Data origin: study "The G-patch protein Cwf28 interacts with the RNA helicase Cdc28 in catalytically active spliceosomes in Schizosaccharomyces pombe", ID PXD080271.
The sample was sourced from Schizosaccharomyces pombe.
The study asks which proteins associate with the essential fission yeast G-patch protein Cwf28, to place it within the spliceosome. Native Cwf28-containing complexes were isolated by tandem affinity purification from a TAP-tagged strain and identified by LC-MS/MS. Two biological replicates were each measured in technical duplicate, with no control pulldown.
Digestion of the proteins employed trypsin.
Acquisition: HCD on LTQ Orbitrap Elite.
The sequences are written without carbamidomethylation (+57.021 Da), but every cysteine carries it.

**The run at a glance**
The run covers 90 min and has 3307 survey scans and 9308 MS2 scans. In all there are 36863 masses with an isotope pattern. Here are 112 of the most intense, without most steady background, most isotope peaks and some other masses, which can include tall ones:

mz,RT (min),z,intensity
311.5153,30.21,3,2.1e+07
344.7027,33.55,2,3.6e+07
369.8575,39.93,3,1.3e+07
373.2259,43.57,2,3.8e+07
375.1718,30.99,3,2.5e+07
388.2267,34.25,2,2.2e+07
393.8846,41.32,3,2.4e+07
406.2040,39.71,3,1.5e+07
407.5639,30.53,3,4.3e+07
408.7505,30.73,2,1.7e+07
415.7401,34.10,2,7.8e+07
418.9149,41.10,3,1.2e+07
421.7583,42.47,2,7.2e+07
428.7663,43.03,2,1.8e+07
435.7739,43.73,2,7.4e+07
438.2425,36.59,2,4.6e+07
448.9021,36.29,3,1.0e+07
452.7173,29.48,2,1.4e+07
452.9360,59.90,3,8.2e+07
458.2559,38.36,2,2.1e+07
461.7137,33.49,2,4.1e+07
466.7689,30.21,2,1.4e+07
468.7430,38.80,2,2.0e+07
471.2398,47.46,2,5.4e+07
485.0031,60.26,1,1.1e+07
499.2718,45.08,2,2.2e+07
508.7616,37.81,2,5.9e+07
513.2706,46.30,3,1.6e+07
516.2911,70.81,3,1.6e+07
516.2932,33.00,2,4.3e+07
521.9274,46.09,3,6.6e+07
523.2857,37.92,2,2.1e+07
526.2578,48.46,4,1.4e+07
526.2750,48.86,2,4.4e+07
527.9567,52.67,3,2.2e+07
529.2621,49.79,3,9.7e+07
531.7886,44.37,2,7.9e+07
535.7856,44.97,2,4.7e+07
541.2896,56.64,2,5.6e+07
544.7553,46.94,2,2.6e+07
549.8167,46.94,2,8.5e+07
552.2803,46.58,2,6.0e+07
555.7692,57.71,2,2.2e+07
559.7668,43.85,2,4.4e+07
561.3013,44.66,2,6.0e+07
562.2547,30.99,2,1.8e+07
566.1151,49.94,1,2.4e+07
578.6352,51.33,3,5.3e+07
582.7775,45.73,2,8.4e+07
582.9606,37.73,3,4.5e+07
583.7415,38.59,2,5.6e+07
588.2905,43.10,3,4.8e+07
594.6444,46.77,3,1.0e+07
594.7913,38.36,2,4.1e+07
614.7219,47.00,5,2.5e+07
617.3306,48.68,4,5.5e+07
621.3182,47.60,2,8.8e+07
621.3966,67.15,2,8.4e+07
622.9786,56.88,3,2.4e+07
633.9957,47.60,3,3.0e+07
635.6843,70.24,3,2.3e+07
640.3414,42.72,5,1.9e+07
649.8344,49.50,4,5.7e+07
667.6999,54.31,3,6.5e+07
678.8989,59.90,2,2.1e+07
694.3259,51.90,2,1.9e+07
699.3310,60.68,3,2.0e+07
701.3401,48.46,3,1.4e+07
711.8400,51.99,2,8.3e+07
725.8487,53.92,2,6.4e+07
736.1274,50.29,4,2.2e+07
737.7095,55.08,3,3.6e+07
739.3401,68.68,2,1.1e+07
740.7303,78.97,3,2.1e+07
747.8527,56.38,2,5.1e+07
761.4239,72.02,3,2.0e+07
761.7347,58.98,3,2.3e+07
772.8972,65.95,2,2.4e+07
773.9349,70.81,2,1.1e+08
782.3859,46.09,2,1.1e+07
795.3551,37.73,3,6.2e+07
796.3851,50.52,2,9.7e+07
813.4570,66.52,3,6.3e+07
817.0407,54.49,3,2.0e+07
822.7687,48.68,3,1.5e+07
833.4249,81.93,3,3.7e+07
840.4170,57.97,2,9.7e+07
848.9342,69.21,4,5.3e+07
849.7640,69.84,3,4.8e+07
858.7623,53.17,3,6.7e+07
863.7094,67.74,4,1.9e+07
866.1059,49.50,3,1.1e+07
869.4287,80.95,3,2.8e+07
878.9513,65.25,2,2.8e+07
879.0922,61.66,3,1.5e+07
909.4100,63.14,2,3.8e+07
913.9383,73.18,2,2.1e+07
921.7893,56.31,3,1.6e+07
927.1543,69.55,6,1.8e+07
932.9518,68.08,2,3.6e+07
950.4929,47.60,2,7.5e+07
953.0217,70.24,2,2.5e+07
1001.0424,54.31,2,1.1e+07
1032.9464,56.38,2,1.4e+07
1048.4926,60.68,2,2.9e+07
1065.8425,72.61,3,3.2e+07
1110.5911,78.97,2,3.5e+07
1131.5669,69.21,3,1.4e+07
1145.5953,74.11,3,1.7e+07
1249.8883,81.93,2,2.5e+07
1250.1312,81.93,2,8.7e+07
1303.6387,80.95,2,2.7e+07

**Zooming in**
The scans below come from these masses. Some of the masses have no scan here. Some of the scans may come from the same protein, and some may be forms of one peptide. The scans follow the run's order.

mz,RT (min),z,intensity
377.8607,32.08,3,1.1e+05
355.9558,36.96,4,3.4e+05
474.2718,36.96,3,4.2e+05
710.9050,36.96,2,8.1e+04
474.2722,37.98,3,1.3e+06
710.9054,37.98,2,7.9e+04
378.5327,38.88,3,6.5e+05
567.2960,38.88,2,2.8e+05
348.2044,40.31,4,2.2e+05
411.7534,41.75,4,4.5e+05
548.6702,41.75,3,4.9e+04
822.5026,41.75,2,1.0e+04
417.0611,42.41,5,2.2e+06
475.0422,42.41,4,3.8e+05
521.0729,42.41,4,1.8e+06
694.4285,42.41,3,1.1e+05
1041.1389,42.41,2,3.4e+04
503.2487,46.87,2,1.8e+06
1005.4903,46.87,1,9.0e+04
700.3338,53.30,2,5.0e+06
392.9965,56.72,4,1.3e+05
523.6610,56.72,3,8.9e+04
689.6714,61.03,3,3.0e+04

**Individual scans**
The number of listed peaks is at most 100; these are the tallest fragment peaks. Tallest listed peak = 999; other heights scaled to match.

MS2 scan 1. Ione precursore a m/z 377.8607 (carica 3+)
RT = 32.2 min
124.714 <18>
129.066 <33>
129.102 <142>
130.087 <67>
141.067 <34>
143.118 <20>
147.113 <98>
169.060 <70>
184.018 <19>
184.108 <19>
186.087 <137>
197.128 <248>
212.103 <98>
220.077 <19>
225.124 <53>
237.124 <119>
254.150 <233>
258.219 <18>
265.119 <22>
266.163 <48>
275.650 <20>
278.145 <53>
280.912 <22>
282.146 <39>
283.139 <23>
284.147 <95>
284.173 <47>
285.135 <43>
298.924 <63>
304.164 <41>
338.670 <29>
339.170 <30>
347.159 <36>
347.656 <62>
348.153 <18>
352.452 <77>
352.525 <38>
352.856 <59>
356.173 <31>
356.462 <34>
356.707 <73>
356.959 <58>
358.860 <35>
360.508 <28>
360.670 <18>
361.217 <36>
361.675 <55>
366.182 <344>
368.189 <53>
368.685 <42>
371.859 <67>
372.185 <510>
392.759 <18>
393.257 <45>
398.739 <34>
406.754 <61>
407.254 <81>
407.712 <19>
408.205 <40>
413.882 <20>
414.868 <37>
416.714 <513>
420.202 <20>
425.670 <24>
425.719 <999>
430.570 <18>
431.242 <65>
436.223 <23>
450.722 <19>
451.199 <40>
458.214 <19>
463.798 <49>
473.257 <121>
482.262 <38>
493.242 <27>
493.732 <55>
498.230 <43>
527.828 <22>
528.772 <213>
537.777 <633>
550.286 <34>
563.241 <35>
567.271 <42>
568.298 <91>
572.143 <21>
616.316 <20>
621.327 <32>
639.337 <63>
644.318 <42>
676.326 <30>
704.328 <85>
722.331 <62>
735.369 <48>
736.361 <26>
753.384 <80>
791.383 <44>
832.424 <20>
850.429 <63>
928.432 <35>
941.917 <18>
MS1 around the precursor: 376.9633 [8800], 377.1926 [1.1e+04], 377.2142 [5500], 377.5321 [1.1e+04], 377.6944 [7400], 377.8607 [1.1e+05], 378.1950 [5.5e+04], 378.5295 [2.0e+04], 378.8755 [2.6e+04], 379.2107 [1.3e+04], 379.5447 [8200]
Ion assignments:
y1-H2O: 129.102
y1-NH3: 130.087
a2: 141.067
y1: 147.113
b2: 169.060
int(PN-CO): 184.108
int(NA): 186.087
int(Q(-nh3)L-CO): 197.128
int(PN): 212.103
int(Q(-nh3)L): 225.124
a3: 254.150
b3-NH3: 265.119
y2-H2O: 266.163
b3: 282.146
int(PNA): 283.139
y7+++: 284.147
y2: 284.173
int(HF): 285.135
int(AHF): 356.173
y6-NH3++: 368.685
precursor-H2O+++: 371.859
precursor-NH3+++: 372.185
int(PNAH): 420.202
y7++: 425.719
y3: 431.242
int(Q(-nh3)LPN): 436.223
y8++: 482.262
b5: 493.242
y9++: 537.777
y4-H2O: 550.286
int(PNAHF): 567.271
y4: 568.298
y5: 639.337
int(PNAHFH): 704.328
y6-NH3: 736.361
y6: 753.384
y7: 850.429
Top hit: GQ(-nh3)LPNAHFHK
How sure: moderate
Protein: Large ribosomal subunit protein eL13 (rpl13, O74175), if the peptide is right

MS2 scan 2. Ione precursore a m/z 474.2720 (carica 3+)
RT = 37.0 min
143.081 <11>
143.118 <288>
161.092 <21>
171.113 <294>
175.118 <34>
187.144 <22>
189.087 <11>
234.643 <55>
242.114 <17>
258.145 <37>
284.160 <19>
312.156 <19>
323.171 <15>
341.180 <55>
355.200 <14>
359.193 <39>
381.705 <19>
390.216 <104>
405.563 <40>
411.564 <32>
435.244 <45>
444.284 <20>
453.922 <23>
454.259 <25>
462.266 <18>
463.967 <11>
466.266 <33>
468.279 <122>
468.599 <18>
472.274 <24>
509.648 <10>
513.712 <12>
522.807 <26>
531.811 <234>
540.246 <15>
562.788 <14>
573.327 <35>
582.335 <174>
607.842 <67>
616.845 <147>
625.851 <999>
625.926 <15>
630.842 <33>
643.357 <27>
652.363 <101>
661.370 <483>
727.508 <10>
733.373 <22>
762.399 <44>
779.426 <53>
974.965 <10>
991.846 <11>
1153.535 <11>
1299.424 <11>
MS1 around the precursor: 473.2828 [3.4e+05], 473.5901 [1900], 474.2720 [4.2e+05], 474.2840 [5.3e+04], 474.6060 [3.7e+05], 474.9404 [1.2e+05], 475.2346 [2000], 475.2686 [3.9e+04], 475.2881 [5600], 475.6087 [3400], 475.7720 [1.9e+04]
Ion assignments:
a2: 143.118
int(ST-CO): 161.092
b2: 171.113
y1: 175.118
int(ST): 189.087
y3++: 234.643
b3: 258.145
int(PVD): 312.156
b4-H2O: 341.180
b4: 359.193
y6-NH3++: 381.705
y6++: 390.216
a5: 444.284
y8-H2O++: 466.266
y3: 468.279
precursor-NH3+++: 468.599
b5: 472.274
y9-H2O++: 522.807
y9++: 531.811
y10-H2O++: 573.327
y10++: 582.335
y11-H2O++: 616.845
y11++: 625.851
y12-H2O++: 652.363
y12++: 661.370
y6-NH3: 762.399
y6: 779.426
Top hit: VASTIGIPVDHRR
How sure: very high
Protein: Large ribosomal subunit protein eL13 (rpl13, O74175)

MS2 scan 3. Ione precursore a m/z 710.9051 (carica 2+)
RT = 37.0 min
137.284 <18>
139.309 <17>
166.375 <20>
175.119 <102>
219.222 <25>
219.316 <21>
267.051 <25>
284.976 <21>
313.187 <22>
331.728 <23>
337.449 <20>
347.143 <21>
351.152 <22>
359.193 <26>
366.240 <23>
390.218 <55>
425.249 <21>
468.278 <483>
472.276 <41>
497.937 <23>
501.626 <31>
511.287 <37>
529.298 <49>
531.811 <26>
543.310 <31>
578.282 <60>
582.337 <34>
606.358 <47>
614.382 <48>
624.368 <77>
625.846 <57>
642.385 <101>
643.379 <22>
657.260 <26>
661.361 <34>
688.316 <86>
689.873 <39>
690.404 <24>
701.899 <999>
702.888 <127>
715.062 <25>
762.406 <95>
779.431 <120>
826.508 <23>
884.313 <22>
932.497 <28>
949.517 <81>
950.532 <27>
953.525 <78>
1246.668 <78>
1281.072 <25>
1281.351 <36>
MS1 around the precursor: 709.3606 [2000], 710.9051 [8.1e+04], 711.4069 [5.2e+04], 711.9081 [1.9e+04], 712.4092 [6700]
The same neutral mass as scan 2, in a different charge state and at about the same time. Shared peaks include scan 2's y1, y3, y6, y6++, y9++, y10++, y11++ and y12++.
Ion assignments:
y1: 175.119
b4: 359.193
y6++: 390.218
y3: 468.278
b5: 472.276
b6-H2O: 511.287
b6: 529.298
y9++: 531.811
y10++: 582.337
a7: 614.382
b7-H2O: 624.368
y11++: 625.846
b7: 642.385
y12++: 661.361
precursor-H2O++: 701.899
y6-NH3: 762.406
y6: 779.431
y8-NH3: 932.497
y8: 949.517
b10: 953.525
b12: 1246.668
Top hit: VASTIGIPVDHRR
How sure: very high
Protein: Large ribosomal subunit protein eL13 (rpl13, O74175)

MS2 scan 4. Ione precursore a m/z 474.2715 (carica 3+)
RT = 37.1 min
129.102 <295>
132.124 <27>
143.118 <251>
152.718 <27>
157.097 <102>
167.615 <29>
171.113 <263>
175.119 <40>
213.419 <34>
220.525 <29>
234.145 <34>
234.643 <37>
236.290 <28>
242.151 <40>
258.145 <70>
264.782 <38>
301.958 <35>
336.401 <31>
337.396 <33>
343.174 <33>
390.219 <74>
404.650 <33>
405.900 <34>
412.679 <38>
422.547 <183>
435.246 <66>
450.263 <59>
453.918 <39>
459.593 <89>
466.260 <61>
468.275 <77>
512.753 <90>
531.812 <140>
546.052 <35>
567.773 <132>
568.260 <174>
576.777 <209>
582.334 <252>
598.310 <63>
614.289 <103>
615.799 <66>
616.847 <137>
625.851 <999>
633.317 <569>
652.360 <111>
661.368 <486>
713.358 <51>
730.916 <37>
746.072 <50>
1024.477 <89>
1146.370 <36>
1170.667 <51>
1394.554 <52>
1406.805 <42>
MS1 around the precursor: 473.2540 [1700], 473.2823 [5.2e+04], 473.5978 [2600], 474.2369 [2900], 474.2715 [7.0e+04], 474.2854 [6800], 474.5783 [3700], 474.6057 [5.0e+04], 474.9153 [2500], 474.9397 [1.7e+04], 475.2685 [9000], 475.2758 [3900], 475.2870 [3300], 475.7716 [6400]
Same precursor as scan 2 and at about the same time. The peaks in common include that scan's y1, y3, y3++, y6++, y9++, y10++, y11++ and y12++.
Ion assignments:
a2: 143.118
b2: 171.113
y1: 175.119
y3++: 234.643
b3: 258.145
y6++: 390.219
y8-H2O++: 466.260
y3: 468.275
y9++: 531.812
y10++: 582.334
y11-H2O++: 616.847
y11++: 625.851
y12-H2O++: 652.360
y12++: 661.368
Top hit: VASTIGIPVDHRR
How sure: very high
Protein: Large ribosomal subunit protein eL13 (rpl13, O74175)

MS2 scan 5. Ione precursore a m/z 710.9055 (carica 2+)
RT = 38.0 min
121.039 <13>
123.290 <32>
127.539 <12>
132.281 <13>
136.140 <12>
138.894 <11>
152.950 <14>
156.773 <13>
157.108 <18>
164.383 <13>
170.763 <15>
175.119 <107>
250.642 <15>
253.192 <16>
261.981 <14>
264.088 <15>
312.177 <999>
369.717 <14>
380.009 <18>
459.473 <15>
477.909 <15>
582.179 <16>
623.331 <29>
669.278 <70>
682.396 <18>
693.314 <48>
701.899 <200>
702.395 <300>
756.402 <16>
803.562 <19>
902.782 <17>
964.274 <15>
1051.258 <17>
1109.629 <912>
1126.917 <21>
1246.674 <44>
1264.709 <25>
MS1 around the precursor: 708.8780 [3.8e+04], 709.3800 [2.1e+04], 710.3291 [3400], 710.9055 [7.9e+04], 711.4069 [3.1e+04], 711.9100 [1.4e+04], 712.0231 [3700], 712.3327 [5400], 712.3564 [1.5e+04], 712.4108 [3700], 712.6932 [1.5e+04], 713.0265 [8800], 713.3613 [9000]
Ion assignments:
y1-H2O: 157.108
y1: 175.119
y2: 312.177
y5: 623.331
precursor-H2O++: 701.899
precursor-NH3++: 702.395
b11: 1109.629
b12: 1246.674
y12: 1264.709
Top hit: RVASTIGIPVDHR
How sure: high
Protein: Large ribosomal subunit protein eL13 (rpl13, O74175)

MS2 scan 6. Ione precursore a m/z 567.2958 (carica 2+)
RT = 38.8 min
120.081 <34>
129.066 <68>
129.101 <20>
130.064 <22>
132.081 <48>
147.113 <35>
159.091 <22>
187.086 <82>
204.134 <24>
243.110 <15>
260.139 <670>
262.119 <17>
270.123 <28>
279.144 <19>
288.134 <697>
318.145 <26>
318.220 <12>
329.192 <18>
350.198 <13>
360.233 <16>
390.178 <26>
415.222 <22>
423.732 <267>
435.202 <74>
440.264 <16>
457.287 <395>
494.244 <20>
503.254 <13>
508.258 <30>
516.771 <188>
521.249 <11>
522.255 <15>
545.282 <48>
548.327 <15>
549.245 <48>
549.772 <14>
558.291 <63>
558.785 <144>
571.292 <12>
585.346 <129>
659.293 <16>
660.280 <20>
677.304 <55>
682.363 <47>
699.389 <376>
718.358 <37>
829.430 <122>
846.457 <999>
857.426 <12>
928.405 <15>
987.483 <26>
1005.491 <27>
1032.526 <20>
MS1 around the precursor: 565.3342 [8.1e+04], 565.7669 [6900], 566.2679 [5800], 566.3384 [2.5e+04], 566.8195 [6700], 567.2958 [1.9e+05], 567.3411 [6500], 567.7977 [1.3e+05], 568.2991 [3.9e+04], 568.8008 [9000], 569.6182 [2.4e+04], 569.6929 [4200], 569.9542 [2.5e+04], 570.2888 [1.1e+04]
Ion assignments:
imm. F: 120.081
y1-H2O: 129.101
y1: 147.113
imm. W: 159.091
int(NQ): 243.110
a2: 260.139
int(FN): 262.119
b2-H2O: 270.123
b2: 288.134
y6++: 350.198
y3: 360.233
int(FNQ): 390.178
y7-NH3++: 415.222
y7++: 423.732
b3: 435.202
y4-NH3: 440.264
y4: 457.287
b8++: 494.244
y8-NH3++: 508.258
y8++: 516.771
a4: 521.249
b4: 549.245
precursor-H2O++: 558.291
precursor-NH3++: 558.785
y5: 585.346
b5-H2O: 659.293
b5-NH3: 660.280
b5: 677.304
y6-NH3: 682.363
y6: 699.389
y7-NH3: 829.430
y7: 846.457
b8: 987.483
y8: 1032.526
Top hit: TWFNQPGRK
How sure: very high
Protein: Large ribosomal subunit protein eL13 (rpl13, O74175)

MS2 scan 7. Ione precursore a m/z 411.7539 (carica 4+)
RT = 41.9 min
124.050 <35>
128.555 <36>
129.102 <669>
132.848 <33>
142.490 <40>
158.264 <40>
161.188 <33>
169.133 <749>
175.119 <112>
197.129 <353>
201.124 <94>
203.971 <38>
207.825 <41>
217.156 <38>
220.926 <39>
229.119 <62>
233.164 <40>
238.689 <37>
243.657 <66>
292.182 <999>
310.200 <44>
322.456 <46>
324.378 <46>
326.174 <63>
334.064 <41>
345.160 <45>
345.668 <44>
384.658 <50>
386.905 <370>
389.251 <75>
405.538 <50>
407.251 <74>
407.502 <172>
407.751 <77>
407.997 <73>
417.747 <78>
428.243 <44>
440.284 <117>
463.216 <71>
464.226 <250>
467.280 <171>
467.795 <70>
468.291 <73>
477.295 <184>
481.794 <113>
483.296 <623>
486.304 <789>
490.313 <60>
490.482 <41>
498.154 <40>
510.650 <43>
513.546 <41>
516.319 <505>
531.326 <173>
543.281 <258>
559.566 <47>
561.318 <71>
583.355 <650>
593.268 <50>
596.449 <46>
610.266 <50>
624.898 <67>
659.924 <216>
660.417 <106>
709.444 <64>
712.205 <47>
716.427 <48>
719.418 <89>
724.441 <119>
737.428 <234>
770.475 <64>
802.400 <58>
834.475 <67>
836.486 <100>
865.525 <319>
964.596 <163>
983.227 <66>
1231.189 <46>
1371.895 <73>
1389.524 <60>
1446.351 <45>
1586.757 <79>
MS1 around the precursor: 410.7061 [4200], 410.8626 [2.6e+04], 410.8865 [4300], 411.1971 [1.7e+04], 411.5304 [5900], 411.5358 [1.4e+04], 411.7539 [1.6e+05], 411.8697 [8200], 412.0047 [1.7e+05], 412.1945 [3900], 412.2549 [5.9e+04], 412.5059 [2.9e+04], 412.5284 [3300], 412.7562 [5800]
Ion assignments:
a2: 169.133
y1: 175.119
b2: 197.129
int(VE-CO): 201.124
int(VE): 229.119
y4++: 243.657
y5++: 292.182
b3: 326.174
b11+++: 386.905
y3: 389.251
precursor-H2O++++: 407.251
precursor-NH3++++: 407.502
precursor-NH3++++ isotope: 407.751
b8++: 417.747
y12+++: 440.284
b9++: 467.280
y4-H2O: 468.291
y13+++: 483.296
y4: 486.304
y14+++: 516.319
b10++: 531.326
y5: 583.355
y12++: 659.924
y13++: 724.441
Top hit: PVEAIRPAVKPPTIR
How sure: very high
Protein: Large ribosomal subunit protein eL13 (rpl13, O74175)

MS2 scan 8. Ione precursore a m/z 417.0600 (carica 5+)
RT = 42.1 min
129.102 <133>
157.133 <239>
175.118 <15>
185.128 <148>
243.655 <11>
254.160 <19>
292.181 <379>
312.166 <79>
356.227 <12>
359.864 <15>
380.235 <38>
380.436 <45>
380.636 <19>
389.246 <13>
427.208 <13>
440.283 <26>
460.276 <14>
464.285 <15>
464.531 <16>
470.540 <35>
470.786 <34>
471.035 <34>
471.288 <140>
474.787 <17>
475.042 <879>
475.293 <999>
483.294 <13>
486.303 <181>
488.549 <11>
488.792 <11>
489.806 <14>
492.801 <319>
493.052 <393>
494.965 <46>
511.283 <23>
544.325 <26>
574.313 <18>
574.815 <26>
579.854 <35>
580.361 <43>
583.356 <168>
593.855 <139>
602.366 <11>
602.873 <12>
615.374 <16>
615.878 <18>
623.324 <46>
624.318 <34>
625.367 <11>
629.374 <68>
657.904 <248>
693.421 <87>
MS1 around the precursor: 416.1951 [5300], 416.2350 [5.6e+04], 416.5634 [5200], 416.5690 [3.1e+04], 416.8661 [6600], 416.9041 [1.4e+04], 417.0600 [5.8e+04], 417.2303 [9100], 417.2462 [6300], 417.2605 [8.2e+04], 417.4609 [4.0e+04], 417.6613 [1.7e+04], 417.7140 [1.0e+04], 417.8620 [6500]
Against scan 7, this peptide measures about 437.28 Da heavier. Recurring here: that scan's y1, y3, y4, y4++, y5, y5++, y12+++ and y13+++.
Ion assignments:
a2: 157.133
y1: 175.118
b2: 185.128
y4++: 243.655
y5++: 292.181
y6++: 356.227
y17^5: 380.235
y17^5 isotope: 380.436
y17^5 2nd isotope: 380.636
y3: 389.246
y12+++: 440.283
y13+++: 483.294
y4: 486.303
y9++: 489.806
y5: 583.356
Top hit: IAPRPVEAIRPAVKPPTIR
How sure: very high
Protein: Large ribosomal subunit protein eL13 (rpl13, O74175)

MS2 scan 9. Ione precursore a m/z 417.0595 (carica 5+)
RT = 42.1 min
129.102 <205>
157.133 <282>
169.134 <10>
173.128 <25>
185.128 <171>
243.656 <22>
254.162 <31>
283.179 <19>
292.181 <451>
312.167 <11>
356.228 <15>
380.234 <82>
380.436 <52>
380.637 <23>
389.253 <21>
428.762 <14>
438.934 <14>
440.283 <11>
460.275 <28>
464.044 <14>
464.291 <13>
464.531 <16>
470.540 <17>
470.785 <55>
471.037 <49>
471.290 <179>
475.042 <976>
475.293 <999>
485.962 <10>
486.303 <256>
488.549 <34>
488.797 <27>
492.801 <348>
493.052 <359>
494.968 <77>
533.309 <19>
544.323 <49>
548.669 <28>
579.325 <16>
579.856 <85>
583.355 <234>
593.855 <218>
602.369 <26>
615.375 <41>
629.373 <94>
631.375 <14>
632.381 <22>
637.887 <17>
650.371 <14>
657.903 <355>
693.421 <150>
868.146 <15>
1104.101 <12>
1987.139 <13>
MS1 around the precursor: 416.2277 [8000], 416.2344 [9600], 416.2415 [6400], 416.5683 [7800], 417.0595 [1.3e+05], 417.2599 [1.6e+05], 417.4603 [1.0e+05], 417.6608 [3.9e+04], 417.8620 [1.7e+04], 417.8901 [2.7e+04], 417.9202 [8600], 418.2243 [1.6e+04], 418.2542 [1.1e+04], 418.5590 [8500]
The same precursor as scan 8 and at about the same time. Shared peaks include that scan's y3, y4, y4++, y5, y5++, y6++, y12+++ and y17^5.
Ion assignments:
a2: 157.133
b2: 185.128
y4++: 243.656
y5-H2O++: 283.179
y5++: 292.181
y6++: 356.228
y17^5: 380.234
y17^5 isotope: 380.436
y17^5 2nd isotope: 380.637
y3: 389.253
y12+++: 440.283
y4: 486.303
y15+++: 548.669
int(PRPVE): 579.325
y5: 583.355
Top hit: IAPRPVEAIRPAVKPPTIR
How sure: high
Protein: Large ribosomal subunit protein eL13 (rpl13, O74175)

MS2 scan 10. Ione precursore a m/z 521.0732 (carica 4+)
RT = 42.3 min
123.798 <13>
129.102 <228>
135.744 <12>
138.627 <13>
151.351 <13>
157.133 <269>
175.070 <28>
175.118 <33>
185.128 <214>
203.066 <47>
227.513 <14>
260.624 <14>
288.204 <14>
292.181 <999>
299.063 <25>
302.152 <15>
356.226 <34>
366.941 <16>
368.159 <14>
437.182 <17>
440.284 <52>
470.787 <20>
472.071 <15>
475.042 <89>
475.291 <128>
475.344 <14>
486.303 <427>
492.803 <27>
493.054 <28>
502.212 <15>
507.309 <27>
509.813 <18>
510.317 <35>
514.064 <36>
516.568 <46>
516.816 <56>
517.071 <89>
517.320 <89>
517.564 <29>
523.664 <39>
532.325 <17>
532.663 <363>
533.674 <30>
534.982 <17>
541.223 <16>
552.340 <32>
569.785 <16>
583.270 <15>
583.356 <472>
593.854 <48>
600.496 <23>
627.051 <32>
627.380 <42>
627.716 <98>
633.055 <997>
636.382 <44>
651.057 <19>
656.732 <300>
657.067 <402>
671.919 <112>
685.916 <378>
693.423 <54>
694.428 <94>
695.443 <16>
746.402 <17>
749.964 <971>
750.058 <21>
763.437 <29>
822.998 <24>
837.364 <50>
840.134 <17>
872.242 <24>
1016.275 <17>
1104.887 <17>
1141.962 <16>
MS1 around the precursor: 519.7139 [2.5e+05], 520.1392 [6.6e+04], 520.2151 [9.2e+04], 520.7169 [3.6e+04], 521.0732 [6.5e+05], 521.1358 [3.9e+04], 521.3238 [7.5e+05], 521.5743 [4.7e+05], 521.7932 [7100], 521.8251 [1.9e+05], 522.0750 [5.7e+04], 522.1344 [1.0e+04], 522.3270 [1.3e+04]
The same neutral mass as scan 8, in a different charge state and at about the same time. The peaks in common include scan 8's b2, y1, y4, y5, y5++, y6++ and y12+++.
Ion assignments:
a2: 157.133
y1: 175.118
b2: 185.128
y2: 288.204
y5++: 292.181
y6++: 356.226
y12+++: 440.284
y17++++: 475.042
y17++++ isotope: 475.291
y4: 486.303
y18++++: 492.803
y18++++ isotope: 493.054
precursor-H2O++++: 516.568
precursor-NH3++++: 516.816
precursor-NH3++++ isotope: 517.071
b5-H2O: 517.320
b15+++: 532.663
b10++: 552.340
y5: 583.356
b12-H2O++: 627.380
y17+++: 633.055
b12++: 636.382
y18+++: 656.732
y18+++ isotope: 657.067
b13++: 685.916
y6-NH3: 694.428
b14++: 749.964
Top hit: IAPRPVEAIRPAVKPPTIR
How sure: very high
Protein: Large ribosomal subunit protein eL13 (rpl13, O74175)

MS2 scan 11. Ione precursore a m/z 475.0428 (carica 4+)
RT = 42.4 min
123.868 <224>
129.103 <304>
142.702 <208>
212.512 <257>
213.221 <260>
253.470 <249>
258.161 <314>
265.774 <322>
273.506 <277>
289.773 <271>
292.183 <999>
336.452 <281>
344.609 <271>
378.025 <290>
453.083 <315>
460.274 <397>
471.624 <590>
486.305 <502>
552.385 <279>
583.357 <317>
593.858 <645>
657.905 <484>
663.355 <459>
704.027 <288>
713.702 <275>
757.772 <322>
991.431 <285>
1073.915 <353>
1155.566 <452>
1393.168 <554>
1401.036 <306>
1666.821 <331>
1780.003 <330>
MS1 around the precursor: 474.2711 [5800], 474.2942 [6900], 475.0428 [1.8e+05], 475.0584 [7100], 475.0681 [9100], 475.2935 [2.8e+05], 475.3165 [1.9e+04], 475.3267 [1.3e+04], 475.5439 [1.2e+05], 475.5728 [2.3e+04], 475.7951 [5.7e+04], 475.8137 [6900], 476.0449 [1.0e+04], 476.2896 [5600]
Relative to scan 9, this peptide measures about 184.12 Da lighter. The two peak together, so the shorter may have broken off the longer in the ion source. The peaks in common include scan 9's y4, y5 and y5++.
Ion assignments:
y5++: 292.183
b8++: 460.274
y4: 486.305
y5: 583.357
b11++: 593.858
b12++: 657.905
Top hit: PRPVEAIRPAVKPPTIR
How sure: high
Protein: Large ribosomal subunit protein eL13 (rpl13, O74175)

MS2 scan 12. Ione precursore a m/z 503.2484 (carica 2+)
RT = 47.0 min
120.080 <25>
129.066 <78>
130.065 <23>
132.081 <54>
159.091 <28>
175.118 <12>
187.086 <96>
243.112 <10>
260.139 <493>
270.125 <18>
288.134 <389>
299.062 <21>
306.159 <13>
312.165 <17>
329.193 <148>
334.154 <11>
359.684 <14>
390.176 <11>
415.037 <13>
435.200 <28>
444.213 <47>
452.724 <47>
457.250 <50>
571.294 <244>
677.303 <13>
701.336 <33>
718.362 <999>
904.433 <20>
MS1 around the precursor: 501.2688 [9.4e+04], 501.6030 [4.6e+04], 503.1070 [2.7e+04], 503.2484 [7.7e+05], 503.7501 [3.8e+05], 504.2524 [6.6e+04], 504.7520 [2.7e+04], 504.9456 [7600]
Compared with scan 6, the neutral mass is about 128.09 Da lighter. Recurring here: that scan's b2, b3 and b5. Shifted by that mass, divided by the ion's charge: scan 6's y4 to 329.193 (y3 here), y5 to 457.250 (y4 here), y6 to 571.294 (y5 here), y7 to 718.362 (y6 here), y7++ to 359.684 (y6++ here).
Ion assignments:
imm. F: 120.080
imm. W: 159.091
y1: 175.118
a2: 260.139
b2-H2O: 270.125
b2: 288.134
int(WF-CO): 306.159
y3-NH3: 312.165
y3: 329.193
int(WF): 334.154
y6++: 359.684
int(FNQ): 390.176
b3: 435.200
y7-NH3++: 444.213
y7++: 452.724
y4: 457.250
y5: 571.294
b5: 677.303
y6-NH3: 701.336
y6: 718.362
y7: 904.433
Top hit: TWFNQPGR
How sure: very high
Protein: Large ribosomal subunit protein eL13 (rpl13, O74175)

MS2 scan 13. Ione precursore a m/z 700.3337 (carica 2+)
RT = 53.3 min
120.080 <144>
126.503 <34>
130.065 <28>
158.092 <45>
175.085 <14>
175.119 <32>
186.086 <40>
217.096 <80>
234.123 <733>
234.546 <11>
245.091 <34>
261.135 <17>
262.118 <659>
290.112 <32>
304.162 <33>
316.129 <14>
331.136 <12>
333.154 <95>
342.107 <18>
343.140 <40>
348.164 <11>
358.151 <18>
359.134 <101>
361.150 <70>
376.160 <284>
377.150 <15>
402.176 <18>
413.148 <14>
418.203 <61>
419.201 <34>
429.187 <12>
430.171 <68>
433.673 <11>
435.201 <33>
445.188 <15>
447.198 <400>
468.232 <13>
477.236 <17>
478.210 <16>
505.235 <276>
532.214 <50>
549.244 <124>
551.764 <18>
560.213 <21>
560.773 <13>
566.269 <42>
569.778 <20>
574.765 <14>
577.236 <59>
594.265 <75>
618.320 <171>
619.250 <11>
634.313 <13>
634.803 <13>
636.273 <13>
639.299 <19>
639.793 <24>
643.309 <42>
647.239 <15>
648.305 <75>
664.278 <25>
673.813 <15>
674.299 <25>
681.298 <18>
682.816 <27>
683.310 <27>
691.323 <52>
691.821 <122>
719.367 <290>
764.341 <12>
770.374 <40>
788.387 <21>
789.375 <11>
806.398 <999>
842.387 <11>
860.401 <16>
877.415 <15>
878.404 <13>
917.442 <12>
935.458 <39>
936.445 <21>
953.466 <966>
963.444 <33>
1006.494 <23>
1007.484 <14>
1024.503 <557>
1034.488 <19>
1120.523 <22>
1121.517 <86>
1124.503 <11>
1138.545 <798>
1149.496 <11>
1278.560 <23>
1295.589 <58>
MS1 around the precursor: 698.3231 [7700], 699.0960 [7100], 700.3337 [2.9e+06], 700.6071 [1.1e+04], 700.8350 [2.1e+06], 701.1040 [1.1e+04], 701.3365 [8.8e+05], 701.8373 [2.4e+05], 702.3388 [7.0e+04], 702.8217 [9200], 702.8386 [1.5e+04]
Ion assignments:
imm. F: 120.080
y1-NH3: 158.092
y1: 175.119
int(NA): 186.086
a2: 234.123
b2-NH3: 245.091
b2: 262.118
y2: 304.162
int(FNA): 333.154
a3: 348.164
b3-H2O: 358.151
b3-NH3: 359.134
b3: 376.160
y3: 418.203
a4: 419.201
b4-H2O: 429.187
b4-NH3: 430.171
b4: 447.198
y8-H2O++: 468.232
y8++: 477.236
y4: 505.235
y10-H2O++: 560.773
a5: 566.269
y10++: 569.778
b5-NH3: 577.236
b5: 594.265
y5: 618.320
y11-NH3++: 634.803
y11++: 643.309
b6-NH3: 664.278
b6: 681.298
precursor-H2O++: 691.323
precursor-NH3++: 691.821
y6: 719.367
b7-H2O: 764.341
y7-H2O: 788.387
y7-NH3: 789.375
y7: 806.398
b8-H2O: 877.415
b8-NH3: 878.404
y8-H2O: 935.458
y8-NH3: 936.445
y8: 953.466
y9-H2O: 1006.494
y9-NH3: 1007.484
y9: 1024.503
y10-NH3: 1121.517
y10: 1138.545
Top hit: NFNAFSTLSNER
How sure: very high
Protein: Large ribosomal subunit protein eL13 (rpl13, O74175)

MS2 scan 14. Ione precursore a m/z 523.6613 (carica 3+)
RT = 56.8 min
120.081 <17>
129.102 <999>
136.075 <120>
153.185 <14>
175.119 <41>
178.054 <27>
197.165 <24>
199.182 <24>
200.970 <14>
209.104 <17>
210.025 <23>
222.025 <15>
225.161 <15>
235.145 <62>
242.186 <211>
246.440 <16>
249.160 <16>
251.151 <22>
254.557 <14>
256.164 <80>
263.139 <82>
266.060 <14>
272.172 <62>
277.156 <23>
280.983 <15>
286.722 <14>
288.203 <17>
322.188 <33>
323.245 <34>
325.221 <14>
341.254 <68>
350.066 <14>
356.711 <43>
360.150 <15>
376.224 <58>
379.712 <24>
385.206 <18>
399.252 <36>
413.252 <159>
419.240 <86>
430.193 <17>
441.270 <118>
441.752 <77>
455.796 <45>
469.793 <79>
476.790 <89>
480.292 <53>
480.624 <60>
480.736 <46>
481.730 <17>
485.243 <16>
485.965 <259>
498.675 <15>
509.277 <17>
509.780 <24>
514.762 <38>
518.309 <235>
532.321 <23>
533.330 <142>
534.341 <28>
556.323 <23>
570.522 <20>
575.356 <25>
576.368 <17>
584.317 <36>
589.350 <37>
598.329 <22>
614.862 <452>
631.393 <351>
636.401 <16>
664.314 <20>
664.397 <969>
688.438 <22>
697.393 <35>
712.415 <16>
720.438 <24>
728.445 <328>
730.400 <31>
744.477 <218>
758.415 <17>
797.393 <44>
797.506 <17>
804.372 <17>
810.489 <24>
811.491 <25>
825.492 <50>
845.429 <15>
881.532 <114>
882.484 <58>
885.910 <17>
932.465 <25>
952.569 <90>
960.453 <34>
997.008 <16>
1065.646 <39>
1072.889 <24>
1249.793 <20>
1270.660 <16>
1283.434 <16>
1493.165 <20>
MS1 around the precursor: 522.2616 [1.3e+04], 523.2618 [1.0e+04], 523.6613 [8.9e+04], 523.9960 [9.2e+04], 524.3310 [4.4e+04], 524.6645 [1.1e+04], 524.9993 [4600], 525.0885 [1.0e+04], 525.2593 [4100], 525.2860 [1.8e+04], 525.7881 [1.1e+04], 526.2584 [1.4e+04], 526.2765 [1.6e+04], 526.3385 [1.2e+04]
Ion assignments:
imm. F: 120.081
imm. Y: 136.075
y1: 175.119
int(AH): 209.104
b2-NH3: 225.161
int(VY-CO): 235.145
b2: 242.186
int(YL-CO): 249.160
int(HL): 251.151
int(VY): 263.139
y2: 272.172
int(YL): 277.156
int(LAH): 322.188
b3-H2O: 323.245
b3: 341.254
int(VYL): 376.224
b7++: 413.252
y3: 419.240
y7++: 441.270
b8++: 469.793
y8++: 476.790
y12+++: 485.965
y4: 518.309
y9++: 533.330
y10++: 614.862
y5: 631.393
y11++: 664.397
b6: 688.438
y12++: 728.445
y6: 744.477
a7: 797.506
b7: 825.492
y7: 881.532
y8: 952.569
y9: 1065.646
Top hit: IKVYLAHLIVFPR
How sure: very high
Protein: Large ribosomal subunit protein eL13 (rpl13, O74175)

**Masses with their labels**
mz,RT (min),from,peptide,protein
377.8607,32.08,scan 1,GQ(-nh3)LPNAHFHK (uncertain),"rpl13, if the peptide is right"
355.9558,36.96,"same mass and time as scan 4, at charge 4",VASTIGIPVDHRR,rpl13
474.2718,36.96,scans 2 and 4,VASTIGIPVDHRR,rpl13
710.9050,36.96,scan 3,VASTIGIPVDHRR,rpl13
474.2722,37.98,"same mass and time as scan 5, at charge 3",RVASTIGIPVDHR,rpl13
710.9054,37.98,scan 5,RVASTIGIPVDHR,rpl13
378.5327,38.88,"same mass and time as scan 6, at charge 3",TWFNQPGRK,rpl13
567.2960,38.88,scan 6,TWFNQPGRK,rpl13
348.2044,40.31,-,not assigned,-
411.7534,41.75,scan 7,PVEAIRPAVKPPTIR,rpl13
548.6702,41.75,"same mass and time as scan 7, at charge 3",PVEAIRPAVKPPTIR,rpl13
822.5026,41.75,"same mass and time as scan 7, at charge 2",PVEAIRPAVKPPTIR,rpl13
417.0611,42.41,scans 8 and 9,IAPRPVEAIRPAVKPPTIR,rpl13
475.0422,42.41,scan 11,PRPVEAIRPAVKPPTIR,rpl13
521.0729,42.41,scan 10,IAPRPVEAIRPAVKPPTIR,rpl13
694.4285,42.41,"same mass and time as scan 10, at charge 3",IAPRPVEAIRPAVKPPTIR,rpl13
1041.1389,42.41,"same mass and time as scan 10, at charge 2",IAPRPVEAIRPAVKPPTIR,rpl13
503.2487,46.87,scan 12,TWFNQPGR,rpl13
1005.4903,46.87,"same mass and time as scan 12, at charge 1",TWFNQPGR,rpl13
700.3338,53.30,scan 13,NFNAFSTLSNER,rpl13
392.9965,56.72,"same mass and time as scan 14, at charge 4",IKVYLAHLIVFPR,rpl13
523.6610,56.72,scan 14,IKVYLAHLIVFPR,rpl13
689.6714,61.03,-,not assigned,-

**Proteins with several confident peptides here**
- Scans 2, 3, 4, 5, 6, 7, 8, 9, 10, 11, 12, 13 and 14: 9 peptides of Large ribosomal subunit protein eL13 (rpl13, O74175). These scans cover residues 24-32, 46-64, 88-101, 116-128 and 172-183 of its 208 residues. Scan 1 may belong here too.